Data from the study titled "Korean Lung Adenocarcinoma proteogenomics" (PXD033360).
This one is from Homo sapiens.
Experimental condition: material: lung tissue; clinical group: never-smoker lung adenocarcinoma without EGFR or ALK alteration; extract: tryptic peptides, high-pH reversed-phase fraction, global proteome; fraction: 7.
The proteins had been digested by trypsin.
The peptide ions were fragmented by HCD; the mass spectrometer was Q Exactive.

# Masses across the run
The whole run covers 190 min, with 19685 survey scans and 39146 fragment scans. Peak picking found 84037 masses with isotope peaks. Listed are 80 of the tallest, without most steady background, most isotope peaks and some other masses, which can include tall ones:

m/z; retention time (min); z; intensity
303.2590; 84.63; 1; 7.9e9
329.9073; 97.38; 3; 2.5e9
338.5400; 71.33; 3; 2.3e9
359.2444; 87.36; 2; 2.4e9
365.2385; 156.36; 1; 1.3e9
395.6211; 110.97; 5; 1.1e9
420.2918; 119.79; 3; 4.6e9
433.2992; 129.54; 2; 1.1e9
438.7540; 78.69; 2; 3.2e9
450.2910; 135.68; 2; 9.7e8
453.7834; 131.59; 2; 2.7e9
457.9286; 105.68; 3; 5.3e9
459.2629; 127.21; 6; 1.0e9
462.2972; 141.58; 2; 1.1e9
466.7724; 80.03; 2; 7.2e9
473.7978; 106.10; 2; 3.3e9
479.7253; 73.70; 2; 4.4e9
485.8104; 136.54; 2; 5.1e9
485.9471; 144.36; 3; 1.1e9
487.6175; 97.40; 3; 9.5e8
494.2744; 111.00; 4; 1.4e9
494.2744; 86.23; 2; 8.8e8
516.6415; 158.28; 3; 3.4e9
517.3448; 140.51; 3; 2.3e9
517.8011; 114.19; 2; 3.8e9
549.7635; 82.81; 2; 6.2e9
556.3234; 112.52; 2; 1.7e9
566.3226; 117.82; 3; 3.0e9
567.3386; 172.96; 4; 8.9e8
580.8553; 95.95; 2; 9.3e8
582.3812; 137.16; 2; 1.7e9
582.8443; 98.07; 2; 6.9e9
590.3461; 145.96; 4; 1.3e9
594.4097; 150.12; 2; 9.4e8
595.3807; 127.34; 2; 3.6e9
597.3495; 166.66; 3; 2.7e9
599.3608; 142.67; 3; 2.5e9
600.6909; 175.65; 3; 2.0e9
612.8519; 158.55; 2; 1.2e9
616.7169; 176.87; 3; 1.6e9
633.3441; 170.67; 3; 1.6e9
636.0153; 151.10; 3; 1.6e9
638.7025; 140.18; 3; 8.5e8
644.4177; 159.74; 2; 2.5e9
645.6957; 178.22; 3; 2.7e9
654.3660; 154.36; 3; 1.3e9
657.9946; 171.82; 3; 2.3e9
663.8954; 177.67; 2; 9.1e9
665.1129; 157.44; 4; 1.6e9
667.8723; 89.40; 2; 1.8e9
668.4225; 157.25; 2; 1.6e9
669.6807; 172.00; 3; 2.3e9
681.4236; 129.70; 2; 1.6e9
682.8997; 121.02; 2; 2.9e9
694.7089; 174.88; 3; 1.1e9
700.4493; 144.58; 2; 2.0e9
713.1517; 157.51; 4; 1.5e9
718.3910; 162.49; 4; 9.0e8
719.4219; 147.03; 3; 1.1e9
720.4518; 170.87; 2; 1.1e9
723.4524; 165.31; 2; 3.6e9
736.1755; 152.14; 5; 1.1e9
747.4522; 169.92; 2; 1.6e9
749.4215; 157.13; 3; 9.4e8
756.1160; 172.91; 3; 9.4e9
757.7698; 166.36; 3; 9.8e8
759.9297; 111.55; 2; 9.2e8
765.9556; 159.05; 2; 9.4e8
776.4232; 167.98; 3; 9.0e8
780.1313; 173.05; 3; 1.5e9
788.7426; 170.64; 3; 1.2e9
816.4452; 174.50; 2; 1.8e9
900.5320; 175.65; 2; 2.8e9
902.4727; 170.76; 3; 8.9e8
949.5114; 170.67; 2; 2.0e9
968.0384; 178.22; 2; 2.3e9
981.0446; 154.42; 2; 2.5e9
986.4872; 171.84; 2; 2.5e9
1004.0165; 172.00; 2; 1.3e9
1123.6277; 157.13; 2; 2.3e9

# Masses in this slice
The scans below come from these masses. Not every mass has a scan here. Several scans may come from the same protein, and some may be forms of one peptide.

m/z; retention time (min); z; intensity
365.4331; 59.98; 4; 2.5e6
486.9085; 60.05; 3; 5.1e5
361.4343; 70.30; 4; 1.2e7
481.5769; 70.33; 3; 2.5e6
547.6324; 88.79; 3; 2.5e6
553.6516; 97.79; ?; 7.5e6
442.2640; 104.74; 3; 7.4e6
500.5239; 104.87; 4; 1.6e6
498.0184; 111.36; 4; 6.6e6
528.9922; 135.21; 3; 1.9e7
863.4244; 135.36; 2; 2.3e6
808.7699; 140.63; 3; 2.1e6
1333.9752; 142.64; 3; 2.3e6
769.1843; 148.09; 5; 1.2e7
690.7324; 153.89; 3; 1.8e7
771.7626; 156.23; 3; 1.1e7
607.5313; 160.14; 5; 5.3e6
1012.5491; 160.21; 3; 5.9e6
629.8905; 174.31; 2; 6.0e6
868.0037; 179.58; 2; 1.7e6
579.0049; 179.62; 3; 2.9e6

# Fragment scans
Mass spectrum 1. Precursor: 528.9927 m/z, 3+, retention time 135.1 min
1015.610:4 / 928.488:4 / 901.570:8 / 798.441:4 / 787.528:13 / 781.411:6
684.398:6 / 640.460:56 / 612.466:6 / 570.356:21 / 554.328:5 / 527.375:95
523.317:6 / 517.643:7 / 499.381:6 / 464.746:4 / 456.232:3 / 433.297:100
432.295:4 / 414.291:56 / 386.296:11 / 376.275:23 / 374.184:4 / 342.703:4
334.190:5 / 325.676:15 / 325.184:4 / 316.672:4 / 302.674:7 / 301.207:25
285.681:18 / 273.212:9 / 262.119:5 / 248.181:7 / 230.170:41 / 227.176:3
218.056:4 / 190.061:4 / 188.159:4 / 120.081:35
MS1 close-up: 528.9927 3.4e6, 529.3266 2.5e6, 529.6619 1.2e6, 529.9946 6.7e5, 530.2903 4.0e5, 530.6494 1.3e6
Peak labels: [(433.297, "y(2)"), (527.375, "b(3)"), (640.460, "b(4)"), (414.291, "b(2)"), (230.170, "tag ion"), (120.081, "immonium F"), (301.207, "b(1)"), (376.275, "y(1)"), (570.356, "y(3)"), (285.681, "y(3)^2"), (787.528, "b(5)"), (386.296, "a(2)"), (273.212, "a(1)"), (901.570, "b(6)"), (612.466, "a(4)"), (781.411, "y(5)-NH3"), (523.317, "parent-NH3^3"), (684.398, "y(4)"), (499.381, "a(3)"), (334.190, "y(4)-NH3^2"), (262.119, "internal FN"), (342.703, "y(4)^2"), (464.746, "y(6)-NH3^2"), (1015.610, "b(7)"), (798.441, "y(5)"), (928.488, "y(6)-NH3"), (227.176, "internal IL")]
Rank 1: [+229.1629]-AILIFNNHGK[+229.1629], 99%

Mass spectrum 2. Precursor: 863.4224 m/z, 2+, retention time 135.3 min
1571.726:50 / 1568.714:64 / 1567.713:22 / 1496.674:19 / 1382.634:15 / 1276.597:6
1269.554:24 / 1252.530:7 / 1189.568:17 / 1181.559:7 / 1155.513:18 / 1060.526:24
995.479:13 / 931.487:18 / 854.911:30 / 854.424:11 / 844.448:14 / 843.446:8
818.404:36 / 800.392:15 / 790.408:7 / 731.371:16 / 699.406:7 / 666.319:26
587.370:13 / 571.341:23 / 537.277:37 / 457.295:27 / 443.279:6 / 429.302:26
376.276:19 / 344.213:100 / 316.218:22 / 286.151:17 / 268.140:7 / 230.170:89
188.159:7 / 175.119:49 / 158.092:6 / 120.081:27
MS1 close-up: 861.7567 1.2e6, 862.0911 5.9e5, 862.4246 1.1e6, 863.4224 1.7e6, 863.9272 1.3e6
Peak labels: [(344.213, "b(1)"), (230.170, "tag ion"), (175.119, "y(1)"), (537.277, "y(4)"), (818.404, "b(5)"), (854.911, "parent-NH3^2"), (457.295, "b(2)"), (120.081, "immonium F"), (666.319, "y(5)"), (429.302, "a(2)"), (1269.554, "y(10)"), (1060.526, "b(7)"), (571.341, "b(3)"), (316.218, "a(1)"), (1155.513, "y(9)"), (931.487, "b(6)"), (1189.568, "b(8)"), (286.151, "y(2)-NH3"), (731.371, "b(4)"), (1382.634, "y(11)"), (800.392, "b(5)-H2O"), (995.479, "y(8)"), (854.424, "parent-H2O^2"), (1252.530, "y(10)-NH3"), (790.408, "a(5)"), (158.092, "y(1)-NH3"), (1276.597, "b(9)")]
Rank 1: [+229.1629]-NINC[+57.0215]SIEESFQR, 99%

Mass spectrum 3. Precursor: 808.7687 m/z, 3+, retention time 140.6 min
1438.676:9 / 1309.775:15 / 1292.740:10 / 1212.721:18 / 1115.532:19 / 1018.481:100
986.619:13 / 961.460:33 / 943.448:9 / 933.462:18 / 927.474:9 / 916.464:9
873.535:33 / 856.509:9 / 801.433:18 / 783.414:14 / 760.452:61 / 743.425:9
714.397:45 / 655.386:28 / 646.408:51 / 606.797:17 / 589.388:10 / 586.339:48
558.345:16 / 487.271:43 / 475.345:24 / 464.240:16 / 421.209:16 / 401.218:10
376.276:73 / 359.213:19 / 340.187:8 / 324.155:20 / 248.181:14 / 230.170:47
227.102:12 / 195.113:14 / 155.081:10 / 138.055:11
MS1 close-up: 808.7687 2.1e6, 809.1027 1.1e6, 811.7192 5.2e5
Peak labels: [(1018.481, "b(7)"), (376.276, "y(1)"), (760.452, "y(5)"), (646.408, "y(4)"), (586.339, "b(3)"), (230.170, "tag ion"), (714.397, "b(4)"), (487.271, "b(2)"), (873.535, "y(6)"), (961.460, "b(6)"), (655.386, "y(10)^2"), (475.345, "y(2)"), (324.155, "internal PPE"), (359.213, "b(1)"), (1115.532, "b(8)"), (1212.721, "y(9)"), (801.433, "b(5)"), (933.462, "a(6)"), (421.209, "internal PPPE"), (1309.775, "y(10)"), (195.113, "internal PP"), (783.414, "b(5)-H2O"), (986.619, "y(7)"), (227.102, "internal PE"), (589.388, "y(3)"), (1292.740, "y(10)-NH3"), (155.081, "internal GP"), (743.425, "y(5)-NH3"), (943.448, "b(6)-H2O"), (1438.676, "b(11)"), (856.509, "y(6)-NH3"), (340.187, "internal PEL")]
Rank 1: [+229.1629]-EQVQSC[+57.0215]GPPPELLNGNVK[+229.1629], 99%

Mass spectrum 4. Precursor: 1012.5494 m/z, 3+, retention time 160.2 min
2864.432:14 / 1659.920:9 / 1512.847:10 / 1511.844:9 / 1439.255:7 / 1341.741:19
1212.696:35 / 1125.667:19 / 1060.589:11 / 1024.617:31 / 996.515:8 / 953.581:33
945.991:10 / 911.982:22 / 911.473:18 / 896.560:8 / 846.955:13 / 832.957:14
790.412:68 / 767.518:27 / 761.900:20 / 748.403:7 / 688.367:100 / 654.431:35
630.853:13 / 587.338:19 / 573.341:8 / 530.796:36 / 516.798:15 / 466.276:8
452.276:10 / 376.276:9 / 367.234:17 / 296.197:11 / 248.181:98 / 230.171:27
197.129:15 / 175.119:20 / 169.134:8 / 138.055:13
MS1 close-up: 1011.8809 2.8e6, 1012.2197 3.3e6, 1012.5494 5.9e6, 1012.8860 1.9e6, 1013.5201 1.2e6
Peak labels: no ion series assigned
Rank 1: no reliable match

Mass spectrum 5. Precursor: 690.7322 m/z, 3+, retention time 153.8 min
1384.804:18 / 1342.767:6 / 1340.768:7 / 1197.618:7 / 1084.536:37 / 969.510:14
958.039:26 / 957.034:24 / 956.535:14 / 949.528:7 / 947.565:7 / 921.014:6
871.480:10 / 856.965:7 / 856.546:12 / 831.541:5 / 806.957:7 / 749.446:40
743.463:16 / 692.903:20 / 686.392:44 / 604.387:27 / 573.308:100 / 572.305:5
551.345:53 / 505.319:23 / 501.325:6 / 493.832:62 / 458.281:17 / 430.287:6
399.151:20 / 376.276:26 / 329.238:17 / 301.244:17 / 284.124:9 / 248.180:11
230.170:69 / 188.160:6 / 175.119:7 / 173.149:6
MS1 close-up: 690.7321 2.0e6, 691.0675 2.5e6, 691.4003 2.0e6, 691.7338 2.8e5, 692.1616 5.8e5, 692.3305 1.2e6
Peak labels: [(573.308, "b(3)"), (230.170, "tag ion"), (493.832, "y(6)^2"), (551.345, "y(7)^2"), (686.392, "b(4)"), (749.446, "y(11)^2"), (1084.536, "b(8)"), (604.387, "y(3)"), (376.276, "y(1)"), (505.319, "y(2)"), (692.903, "y(10)^2"), (399.151, "internal PADD"), (1384.804, "y(10)"), (458.281, "b(2)"), (329.238, "b(1)"), (301.244, "a(1)"), (743.463, "y(4)-NH3"), (969.510, "b(7)"), (856.546, "y(5)-NH3"), (871.480, "y(13)^2"), (284.124, "internal PAD"), (806.957, "y(12)^2"), (1197.618, "b(9)"), (430.287, "a(2)")]
Rank 1: [+229.1629]-VEDLPADDILRVEK[+229.1629], 99%

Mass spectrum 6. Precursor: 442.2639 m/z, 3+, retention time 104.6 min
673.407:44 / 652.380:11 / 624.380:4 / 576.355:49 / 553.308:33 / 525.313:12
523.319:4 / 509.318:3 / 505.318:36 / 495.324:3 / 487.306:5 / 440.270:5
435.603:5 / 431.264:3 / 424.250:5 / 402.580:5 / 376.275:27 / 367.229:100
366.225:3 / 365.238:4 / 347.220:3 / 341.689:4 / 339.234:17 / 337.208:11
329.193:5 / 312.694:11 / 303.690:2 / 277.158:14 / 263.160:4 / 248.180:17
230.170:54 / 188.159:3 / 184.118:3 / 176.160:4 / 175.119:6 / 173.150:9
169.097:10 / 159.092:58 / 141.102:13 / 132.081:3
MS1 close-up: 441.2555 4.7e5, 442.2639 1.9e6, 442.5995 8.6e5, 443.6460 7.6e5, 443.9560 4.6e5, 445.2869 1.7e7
Peak labels: [(367.229, "b(1)"), (159.092, "immonium W"), (230.170, "tag ion"), (576.355, "y(3)"), (673.407, "y(4)"), (505.318, "y(2)"), (553.308, "b(2)"), (376.275, "y(1)"), (339.234, "a(1)"), (277.158, "b(2)^2"), (141.102, "internal PA-CO"), (525.313, "a(2)"), (337.208, "y(4)^2"), (652.380, "b(3)"), (169.097, "internal PA"), (487.306, "y(2)-H2O"), (624.380, "a(3)"), (184.118, "b(1)^2")]
Rank 1: [+229.1629]-HWVPAEK[+229.1629], 99%

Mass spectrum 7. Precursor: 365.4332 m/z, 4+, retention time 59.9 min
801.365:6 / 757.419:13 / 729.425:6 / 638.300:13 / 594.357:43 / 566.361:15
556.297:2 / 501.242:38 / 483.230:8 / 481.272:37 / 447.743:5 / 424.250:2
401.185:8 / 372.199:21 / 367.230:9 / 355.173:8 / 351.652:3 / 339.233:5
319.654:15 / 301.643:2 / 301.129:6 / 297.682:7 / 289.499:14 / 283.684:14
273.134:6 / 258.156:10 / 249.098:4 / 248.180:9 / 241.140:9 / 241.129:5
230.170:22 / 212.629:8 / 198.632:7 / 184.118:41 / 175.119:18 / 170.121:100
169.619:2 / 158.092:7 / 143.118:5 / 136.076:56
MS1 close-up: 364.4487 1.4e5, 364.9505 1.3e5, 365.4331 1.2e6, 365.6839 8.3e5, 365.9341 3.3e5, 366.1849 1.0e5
Peak labels: [(136.076, "immonium Y"), (594.357, "b(4)"), (184.118, "b(1)^2"), (501.242, "y(4)-CH4SO"), (481.272, "b(3)"), (230.170, "tag ion"), (372.199, "y(3)-CH4SO"), (175.119, "y(1)"), (319.654, "y(5)-CH4SO^2"), (566.361, "a(4)"), (638.300, "y(5)-CH4SO"), (757.419, "b(5)"), (258.156, "y(2)-CH4SO"), (241.140, "b(3)^2"), (367.230, "b(1)"), (212.629, "b(2)^2"), (158.092, "y(1)-NH3"), (297.682, "b(4)^2"), (301.129, "internal YH"), (801.365, "y(6)-CH4SO"), (729.425, "a(5)"), (273.134, "internal YH-CO"), (447.743, "b(6)^2"), (339.233, "a(1)"), (351.652, "y(5)^2"), (424.250, "b(2)")]
Rank 1: [+229.1629]-HGGLYHENM[+15.9949]R, 99%

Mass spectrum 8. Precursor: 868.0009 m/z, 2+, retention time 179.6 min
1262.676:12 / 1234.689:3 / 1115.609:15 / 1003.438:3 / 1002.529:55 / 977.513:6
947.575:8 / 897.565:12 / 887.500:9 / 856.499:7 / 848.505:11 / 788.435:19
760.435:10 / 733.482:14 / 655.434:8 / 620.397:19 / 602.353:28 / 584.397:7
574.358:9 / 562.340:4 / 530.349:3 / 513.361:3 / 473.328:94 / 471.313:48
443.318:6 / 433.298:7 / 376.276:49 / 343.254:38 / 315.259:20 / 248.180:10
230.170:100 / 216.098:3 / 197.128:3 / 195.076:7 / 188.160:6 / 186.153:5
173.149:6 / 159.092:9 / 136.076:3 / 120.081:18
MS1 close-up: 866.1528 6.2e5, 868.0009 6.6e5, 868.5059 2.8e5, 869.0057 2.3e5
Peak labels: [(230.170, "tag ion"), (473.328, "y(2)"), (1002.529, "b(6)"), (376.276, "y(1)"), (471.313, "b(2)"), (343.254, "b(1)"), (602.353, "b(3)"), (315.259, "a(1)"), (788.435, "b(4)"), (620.397, "y(3)"), (120.081, "immonium F"), (1115.609, "b(7)"), (733.482, "y(4)"), (1262.676, "b(8)"), (848.505, "y(5)"), (760.435, "a(4)"), (574.358, "a(3)"), (887.500, "b(5)"), (159.092, "immonium W"), (947.575, "y(6)"), (443.318, "a(2)"), (1234.689, "a(8)")]
Rank 1: [+229.1629]-LQMWVDLFPK[+229.1629], 99%

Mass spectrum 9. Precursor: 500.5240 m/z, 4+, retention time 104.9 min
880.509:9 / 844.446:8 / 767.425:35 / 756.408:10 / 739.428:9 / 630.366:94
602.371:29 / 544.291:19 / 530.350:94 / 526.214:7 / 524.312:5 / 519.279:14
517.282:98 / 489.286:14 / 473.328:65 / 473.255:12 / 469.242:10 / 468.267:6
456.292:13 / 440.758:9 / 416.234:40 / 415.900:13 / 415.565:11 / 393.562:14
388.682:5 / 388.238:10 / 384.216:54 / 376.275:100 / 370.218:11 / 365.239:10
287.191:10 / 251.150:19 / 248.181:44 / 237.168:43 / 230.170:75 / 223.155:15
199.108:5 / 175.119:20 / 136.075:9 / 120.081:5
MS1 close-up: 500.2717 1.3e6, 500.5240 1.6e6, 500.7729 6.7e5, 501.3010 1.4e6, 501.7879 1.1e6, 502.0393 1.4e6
Peak labels: [(376.275, "y(1)"), (517.282, "b(3)"), (630.366, "b(4)"), (530.350, "y(3)"), (230.170, "tag ion"), (473.328, "y(2)"), (384.216, "b(5)^2"), (237.168, "y(2)^2"), (416.234, "b(2)"), (767.425, "b(5)"), (602.371, "a(4)"), (251.150, "internal IH"), (223.155, "internal IH-CO"), (489.286, "b(7)^2"), (756.408, "y(5)-NH3"), (287.191, "b(1)"), (388.238, "a(2)"), (739.428, "a(5)"), (880.509, "b(6)"), (440.758, "b(6)^2"), (199.108, "internal PT")]
Rank 1: [+229.1629]-GETIHIPTM[+15.9949]ENGPK[+229.1629] as its M+1 isotope, 90%

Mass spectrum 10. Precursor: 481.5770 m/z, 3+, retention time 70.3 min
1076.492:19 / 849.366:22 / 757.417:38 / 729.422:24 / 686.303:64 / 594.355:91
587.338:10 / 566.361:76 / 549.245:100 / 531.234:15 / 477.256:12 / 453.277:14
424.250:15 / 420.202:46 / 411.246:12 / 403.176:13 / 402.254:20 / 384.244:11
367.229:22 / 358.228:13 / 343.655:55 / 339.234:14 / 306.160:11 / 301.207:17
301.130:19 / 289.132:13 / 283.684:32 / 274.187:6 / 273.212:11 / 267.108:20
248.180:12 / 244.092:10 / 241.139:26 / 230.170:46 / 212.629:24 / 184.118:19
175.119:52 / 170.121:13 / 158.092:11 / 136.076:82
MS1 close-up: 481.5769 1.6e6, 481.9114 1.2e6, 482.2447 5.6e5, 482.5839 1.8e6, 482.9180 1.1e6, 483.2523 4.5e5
Compared with scan 7, the neutral mass is about 15.99 Da lighter. Recurring here: that scan's b(1), b(1)^2, b(2), b(2)^2, b(3)^2, b(4), b(5) and y(1). Shifted by that mass, divided by the ion's charge: scan 7's y(5)^2 to 343.655.
Peak labels: [(549.245, "y(4)"), (594.355, "b(4)"), (136.076, "immonium Y"), (566.361, "a(4)"), (686.303, "y(5)"), (343.655, "y(5)^2"), (175.119, "y(1)"), (230.170, "tag ion"), (420.202, "y(3)"), (757.417, "b(5)"), (241.139, "b(3)^2"), (729.422, "a(5)"), (212.629, "b(2)^2"), (367.229, "b(1)"), (849.366, "y(6)"), (267.108, "internal HE"), (301.130, "internal YH"), (1076.492, "y(9)"), (184.118, "b(1)^2"), (531.234, "y(4)-H2O"), (424.250, "b(2)"), (453.277, "a(3)"), (339.234, "a(1)"), (403.176, "y(3)-NH3"), (289.132, "y(2)-NH3"), (306.160, "y(2)"), (158.092, "y(1)-NH3"), (244.092, "internal EN")]
Rank 1: [+229.1629]-HGGLYHENMR, 99%

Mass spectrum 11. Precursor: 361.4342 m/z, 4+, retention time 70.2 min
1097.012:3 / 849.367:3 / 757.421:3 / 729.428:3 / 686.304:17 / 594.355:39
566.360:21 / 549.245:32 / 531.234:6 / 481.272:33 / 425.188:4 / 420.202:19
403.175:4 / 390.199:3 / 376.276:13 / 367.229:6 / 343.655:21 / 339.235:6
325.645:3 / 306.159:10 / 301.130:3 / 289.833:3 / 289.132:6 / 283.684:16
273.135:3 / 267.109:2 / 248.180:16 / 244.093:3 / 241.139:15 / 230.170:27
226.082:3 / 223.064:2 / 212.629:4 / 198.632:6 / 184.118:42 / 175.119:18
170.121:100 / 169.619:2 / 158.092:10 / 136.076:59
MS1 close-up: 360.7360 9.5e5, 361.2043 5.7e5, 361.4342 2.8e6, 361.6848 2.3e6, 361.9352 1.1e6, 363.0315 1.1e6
Same neutral mass as scan 10, in a different charge state and at about the same time. Shared peaks include scan 10's b(5), y(1), y(2), y(3), y(4), y(5), y(5)^2 and y(6).
Peak labels: [(136.076, "immonium Y"), (184.118, "b(1)^2"), (594.355, "b(4)"), (481.272, "b(3)"), (549.245, "y(4)"), (230.170, "tag ion"), (343.655, "y(5)^2"), (566.360, "a(4)"), (420.202, "y(3)"), (175.119, "y(1)"), (686.304, "y(5)"), (241.139, "b(3)^2"), (306.159, "y(2)"), (158.092, "y(1)-NH3"), (367.229, "b(1)"), (289.132, "y(2)-NH3"), (531.234, "y(4)-H2O"), (339.235, "a(1)"), (403.175, "y(3)-NH3"), (212.629, "b(2)^2"), (425.188, "y(6)^2"), (849.367, "y(6)"), (729.428, "a(5)"), (301.130, "internal YH"), (757.421, "b(5)"), (226.082, "internal EN-H2O"), (244.093, "internal EN"), (273.135, "internal YH-CO"), (267.109, "internal HE")]
Rank 1: [+229.1629]-HGGLYHENMR, 99%

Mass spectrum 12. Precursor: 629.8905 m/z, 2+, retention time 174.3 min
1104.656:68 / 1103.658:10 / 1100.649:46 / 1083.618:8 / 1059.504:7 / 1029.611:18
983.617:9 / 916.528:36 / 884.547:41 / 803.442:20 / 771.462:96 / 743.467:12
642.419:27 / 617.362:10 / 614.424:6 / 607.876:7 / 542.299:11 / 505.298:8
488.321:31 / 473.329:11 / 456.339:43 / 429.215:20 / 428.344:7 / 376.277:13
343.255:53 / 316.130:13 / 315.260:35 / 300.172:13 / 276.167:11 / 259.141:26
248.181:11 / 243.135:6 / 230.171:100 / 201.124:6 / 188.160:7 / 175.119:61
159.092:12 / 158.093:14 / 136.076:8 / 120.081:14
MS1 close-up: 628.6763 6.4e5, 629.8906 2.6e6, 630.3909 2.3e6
Peak labels: [(230.171, "tag ion"), (771.462, "b(4)"), (175.119, "y(1)"), (343.255, "b(1)"), (456.339, "b(2)"), (884.547, "b(5)"), (916.528, "y(7)"), (315.260, "a(1)"), (488.321, "y(4)"), (642.419, "b(3)"), (259.141, "y(2)-NH3"), (429.215, "internal LWE"), (803.442, "y(6)"), (158.093, "y(1)-NH3"), (300.172, "internal LW"), (316.130, "internal WE"), (743.467, "a(4)"), (159.092, "immonium W"), (276.167, "y(2)"), (542.299, "internal LWEL"), (617.362, "y(5)"), (983.617, "b(6)"), (428.344, "a(2)"), (243.135, "internal EL"), (201.124, "internal VT"), (614.424, "a(3)")]
Rank 1: [+229.1629]-LLWELVTR, 99%

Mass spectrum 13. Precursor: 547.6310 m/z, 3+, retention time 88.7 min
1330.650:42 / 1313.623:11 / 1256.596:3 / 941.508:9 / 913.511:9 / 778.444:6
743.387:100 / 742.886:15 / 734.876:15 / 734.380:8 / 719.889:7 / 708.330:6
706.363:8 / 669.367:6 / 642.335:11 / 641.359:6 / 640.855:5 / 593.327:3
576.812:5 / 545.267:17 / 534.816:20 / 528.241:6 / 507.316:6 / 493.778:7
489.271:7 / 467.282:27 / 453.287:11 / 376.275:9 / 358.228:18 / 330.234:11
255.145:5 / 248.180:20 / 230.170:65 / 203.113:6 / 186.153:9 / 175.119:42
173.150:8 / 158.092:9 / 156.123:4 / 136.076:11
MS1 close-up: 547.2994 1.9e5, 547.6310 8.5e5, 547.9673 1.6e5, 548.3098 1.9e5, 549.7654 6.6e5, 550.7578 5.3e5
Peak labels: [(230.170, "tag ion"), (175.119, "y(1)"), (467.282, "b(4)^2"), (358.228, "b(1)"), (545.267, "y(5)"), (642.335, "y(9)^2"), (330.234, "a(1)"), (136.076, "immonium Y"), (158.092, "y(1)-NH3"), (489.271, "b(2)"), (528.241, "y(5)-NH3"), (669.367, "b(8)^2"), (708.330, "y(6)"), (641.359, "b(7)^2 M+1"), (576.812, "y(8)^2"), (640.855, "b(7)^2")]
Rank 1: [+229.1629]-QMSK[+229.1629]YPSGER, 99%

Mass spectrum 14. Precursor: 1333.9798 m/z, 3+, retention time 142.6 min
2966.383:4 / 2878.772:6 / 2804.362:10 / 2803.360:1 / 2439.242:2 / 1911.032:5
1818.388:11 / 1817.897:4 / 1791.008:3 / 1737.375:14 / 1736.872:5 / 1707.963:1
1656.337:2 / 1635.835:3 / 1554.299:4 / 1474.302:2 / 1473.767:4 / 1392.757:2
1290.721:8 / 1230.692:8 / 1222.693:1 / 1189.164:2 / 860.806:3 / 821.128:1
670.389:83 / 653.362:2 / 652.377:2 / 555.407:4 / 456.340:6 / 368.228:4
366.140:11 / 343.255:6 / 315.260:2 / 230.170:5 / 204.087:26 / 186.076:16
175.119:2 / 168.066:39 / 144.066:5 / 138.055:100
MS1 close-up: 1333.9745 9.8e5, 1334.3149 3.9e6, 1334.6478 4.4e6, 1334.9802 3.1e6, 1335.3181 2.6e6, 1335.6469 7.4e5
Peak labels: [(138.055, "HexNAc fragment"), (670.389, "y(6)"), (168.066, "HexNAc-2H2O"), (204.087, "HexNAc"), (186.076, "HexNAc-H2O"), (366.140, "HexHexNAc"), (1290.721, "Y1^2"), (343.255, "b(1)"), (456.340, "b(2)"), (230.170, "tag ion"), (144.066, "HexNAc fragment"), (555.407, "b(3)"), (1554.299, "Y4^2"), (368.228, "y(3)-NH3"), (860.806, "Y1^3"), (1189.164, "Y0^2"), (315.260, "a(1)"), (653.362, "y(6)-NH3"), (175.119, "y(1)"), (652.377, "y(6)-H2O"), (1707.963, "b(13)")]
Rank 1: [+229.1629]-IIVPLNNREN[+1622.5816]ISDPTSPLR, 90%

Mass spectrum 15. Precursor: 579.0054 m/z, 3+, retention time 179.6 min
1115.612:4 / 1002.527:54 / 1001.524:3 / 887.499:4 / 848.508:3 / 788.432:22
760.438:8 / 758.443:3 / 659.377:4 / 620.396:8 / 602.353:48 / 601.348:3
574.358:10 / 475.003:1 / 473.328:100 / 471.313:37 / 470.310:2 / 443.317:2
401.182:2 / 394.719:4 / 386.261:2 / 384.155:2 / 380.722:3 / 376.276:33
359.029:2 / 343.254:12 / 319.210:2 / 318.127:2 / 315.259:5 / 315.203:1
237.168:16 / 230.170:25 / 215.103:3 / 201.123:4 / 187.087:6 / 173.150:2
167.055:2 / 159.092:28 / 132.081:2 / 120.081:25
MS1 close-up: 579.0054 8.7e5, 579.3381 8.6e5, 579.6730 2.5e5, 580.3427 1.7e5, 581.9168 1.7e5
Same neutral mass as scan 8, at another charge and at about the same time. Shared peaks include that scan's b(4), b(5), b(6), b(7), y(1), y(2), y(3) and y(5).
Peak labels: [(473.328, "y(2)"), (1002.527, "b(6)"), (602.353, "b(3)"), (471.313, "b(2)"), (376.276, "y(1)"), (159.092, "immonium W"), (120.081, "immonium F"), (230.170, "tag ion"), (788.432, "b(4)"), (237.168, "y(2)^2"), (343.254, "b(1)"), (574.358, "a(3)"), (760.438, "a(4)"), (620.396, "y(3)"), (315.259, "a(1)"), (1115.612, "b(7)"), (887.499, "b(5)"), (215.103, "internal VD"), (848.508, "y(5)"), (443.317, "a(2)"), (318.127, "internal MW"), (401.182, "internal WVD")]
Rank 1: [+229.1629]-LQMWVDLFPK[+229.1629], 99%

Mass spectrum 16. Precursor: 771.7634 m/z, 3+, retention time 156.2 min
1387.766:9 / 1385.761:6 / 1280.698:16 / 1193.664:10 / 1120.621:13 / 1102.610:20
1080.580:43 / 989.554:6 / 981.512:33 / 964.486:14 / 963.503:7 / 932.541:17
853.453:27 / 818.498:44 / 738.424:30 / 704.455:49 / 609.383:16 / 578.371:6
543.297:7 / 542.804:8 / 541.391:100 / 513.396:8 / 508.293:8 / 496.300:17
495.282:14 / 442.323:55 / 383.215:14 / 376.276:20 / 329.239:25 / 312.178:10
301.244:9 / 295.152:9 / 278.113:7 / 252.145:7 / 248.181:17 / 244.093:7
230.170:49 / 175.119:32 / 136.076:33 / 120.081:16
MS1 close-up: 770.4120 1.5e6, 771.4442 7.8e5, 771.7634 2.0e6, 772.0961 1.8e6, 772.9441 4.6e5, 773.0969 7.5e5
Peak labels: [(541.391, "b(3)"), (442.323, "b(2)"), (704.455, "b(4)"), (230.170, "tag ion"), (818.498, "b(5)"), (1080.580, "y(9)"), (981.512, "y(8)"), (136.076, "immonium Y"), (175.119, "y(1)"), (738.424, "y(6)"), (853.453, "y(7)"), (329.239, "b(1)"), (1102.610, "b(8)-H2O"), (496.300, "y(4)"), (932.541, "b(6)"), (609.383, "y(5)"), (1280.698, "y(11)"), (383.215, "y(3)"), (964.486, "y(8)-NH3"), (1120.621, "b(8)"), (312.178, "y(2)"), (1193.664, "y(10)"), (295.152, "y(2)-NH3"), (301.244, "a(1)"), (513.396, "a(3)"), (963.503, "y(8)-H2O"), (278.113, "internal YN"), (244.093, "internal QD")]
Rank 1: [+229.1629]-VLVYNNTSIVQDEILAHR, 99%

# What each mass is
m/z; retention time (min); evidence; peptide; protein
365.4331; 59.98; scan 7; [+229.1629]-HGGLYHENM[+15.9949]R; CFH
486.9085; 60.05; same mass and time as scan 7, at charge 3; [+229.1629]-HGGLYHENM[+15.9949]R; CFH
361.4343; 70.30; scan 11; [+229.1629]-HGGLYHENMR; CFH
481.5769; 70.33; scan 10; [+229.1629]-HGGLYHENMR; CFH
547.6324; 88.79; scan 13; [+229.1629]-QMSK[+229.1629]YPSGER; CFH (or a close relative)
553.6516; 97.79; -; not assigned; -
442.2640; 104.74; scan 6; [+229.1629]-HWVPAEK[+229.1629]; DYSF
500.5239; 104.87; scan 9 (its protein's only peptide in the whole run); [+229.1629]-GETIHIPTM[+15.9949]ENGPK[+229.1629] as its M+1 isotope; BCAT1 (rests on one peptide)
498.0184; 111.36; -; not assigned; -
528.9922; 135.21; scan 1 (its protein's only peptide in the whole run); [+229.1629]-AILIFNNHGK[+229.1629]; AP3S1 (rests on one peptide)
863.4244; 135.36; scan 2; [+229.1629]-NINC[+57.0215]SIEESFQR; HMGCL
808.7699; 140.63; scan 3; [+229.1629]-EQVQSC[+57.0215]GPPPELLNGNVK[+229.1629]; CFH
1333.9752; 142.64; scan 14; [+229.1629]-IIVPLNNREN[+1622.5816]ISDPTSPLR; JCHAIN
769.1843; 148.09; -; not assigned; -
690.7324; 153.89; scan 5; [+229.1629]-VEDLPADDILRVEK[+229.1629]; DYSF
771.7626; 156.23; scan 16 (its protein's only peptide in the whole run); [+229.1629]-VLVYNNTSIVQDEILAHR; POLR1C (rests on one peptide)
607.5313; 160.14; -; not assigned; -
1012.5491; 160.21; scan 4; not assigned; -
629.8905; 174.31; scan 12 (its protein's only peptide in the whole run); [+229.1629]-LLWELVTR; ILK (rests on one peptide)
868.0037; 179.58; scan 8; [+229.1629]-LQMWVDLFPK[+229.1629]; DYSF
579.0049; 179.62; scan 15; [+229.1629]-LQMWVDLFPK[+229.1629]; DYSF

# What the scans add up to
- Scans 3, 7, 10, 11 and 13: 3 peptides of Complement factor H (CFH, P08603). These scans cover residues 332-341, 625-642 and 1063-1072 of its 1231 residues. 1 of the peptides could also come from a close relative.
- Scans 5, 6, 8 and 15: 3 peptides of Dysferlin (DYSF, O75923). These scans cover residues 572-585, 1026-1032 and 1783-1792 of its 2080 residues.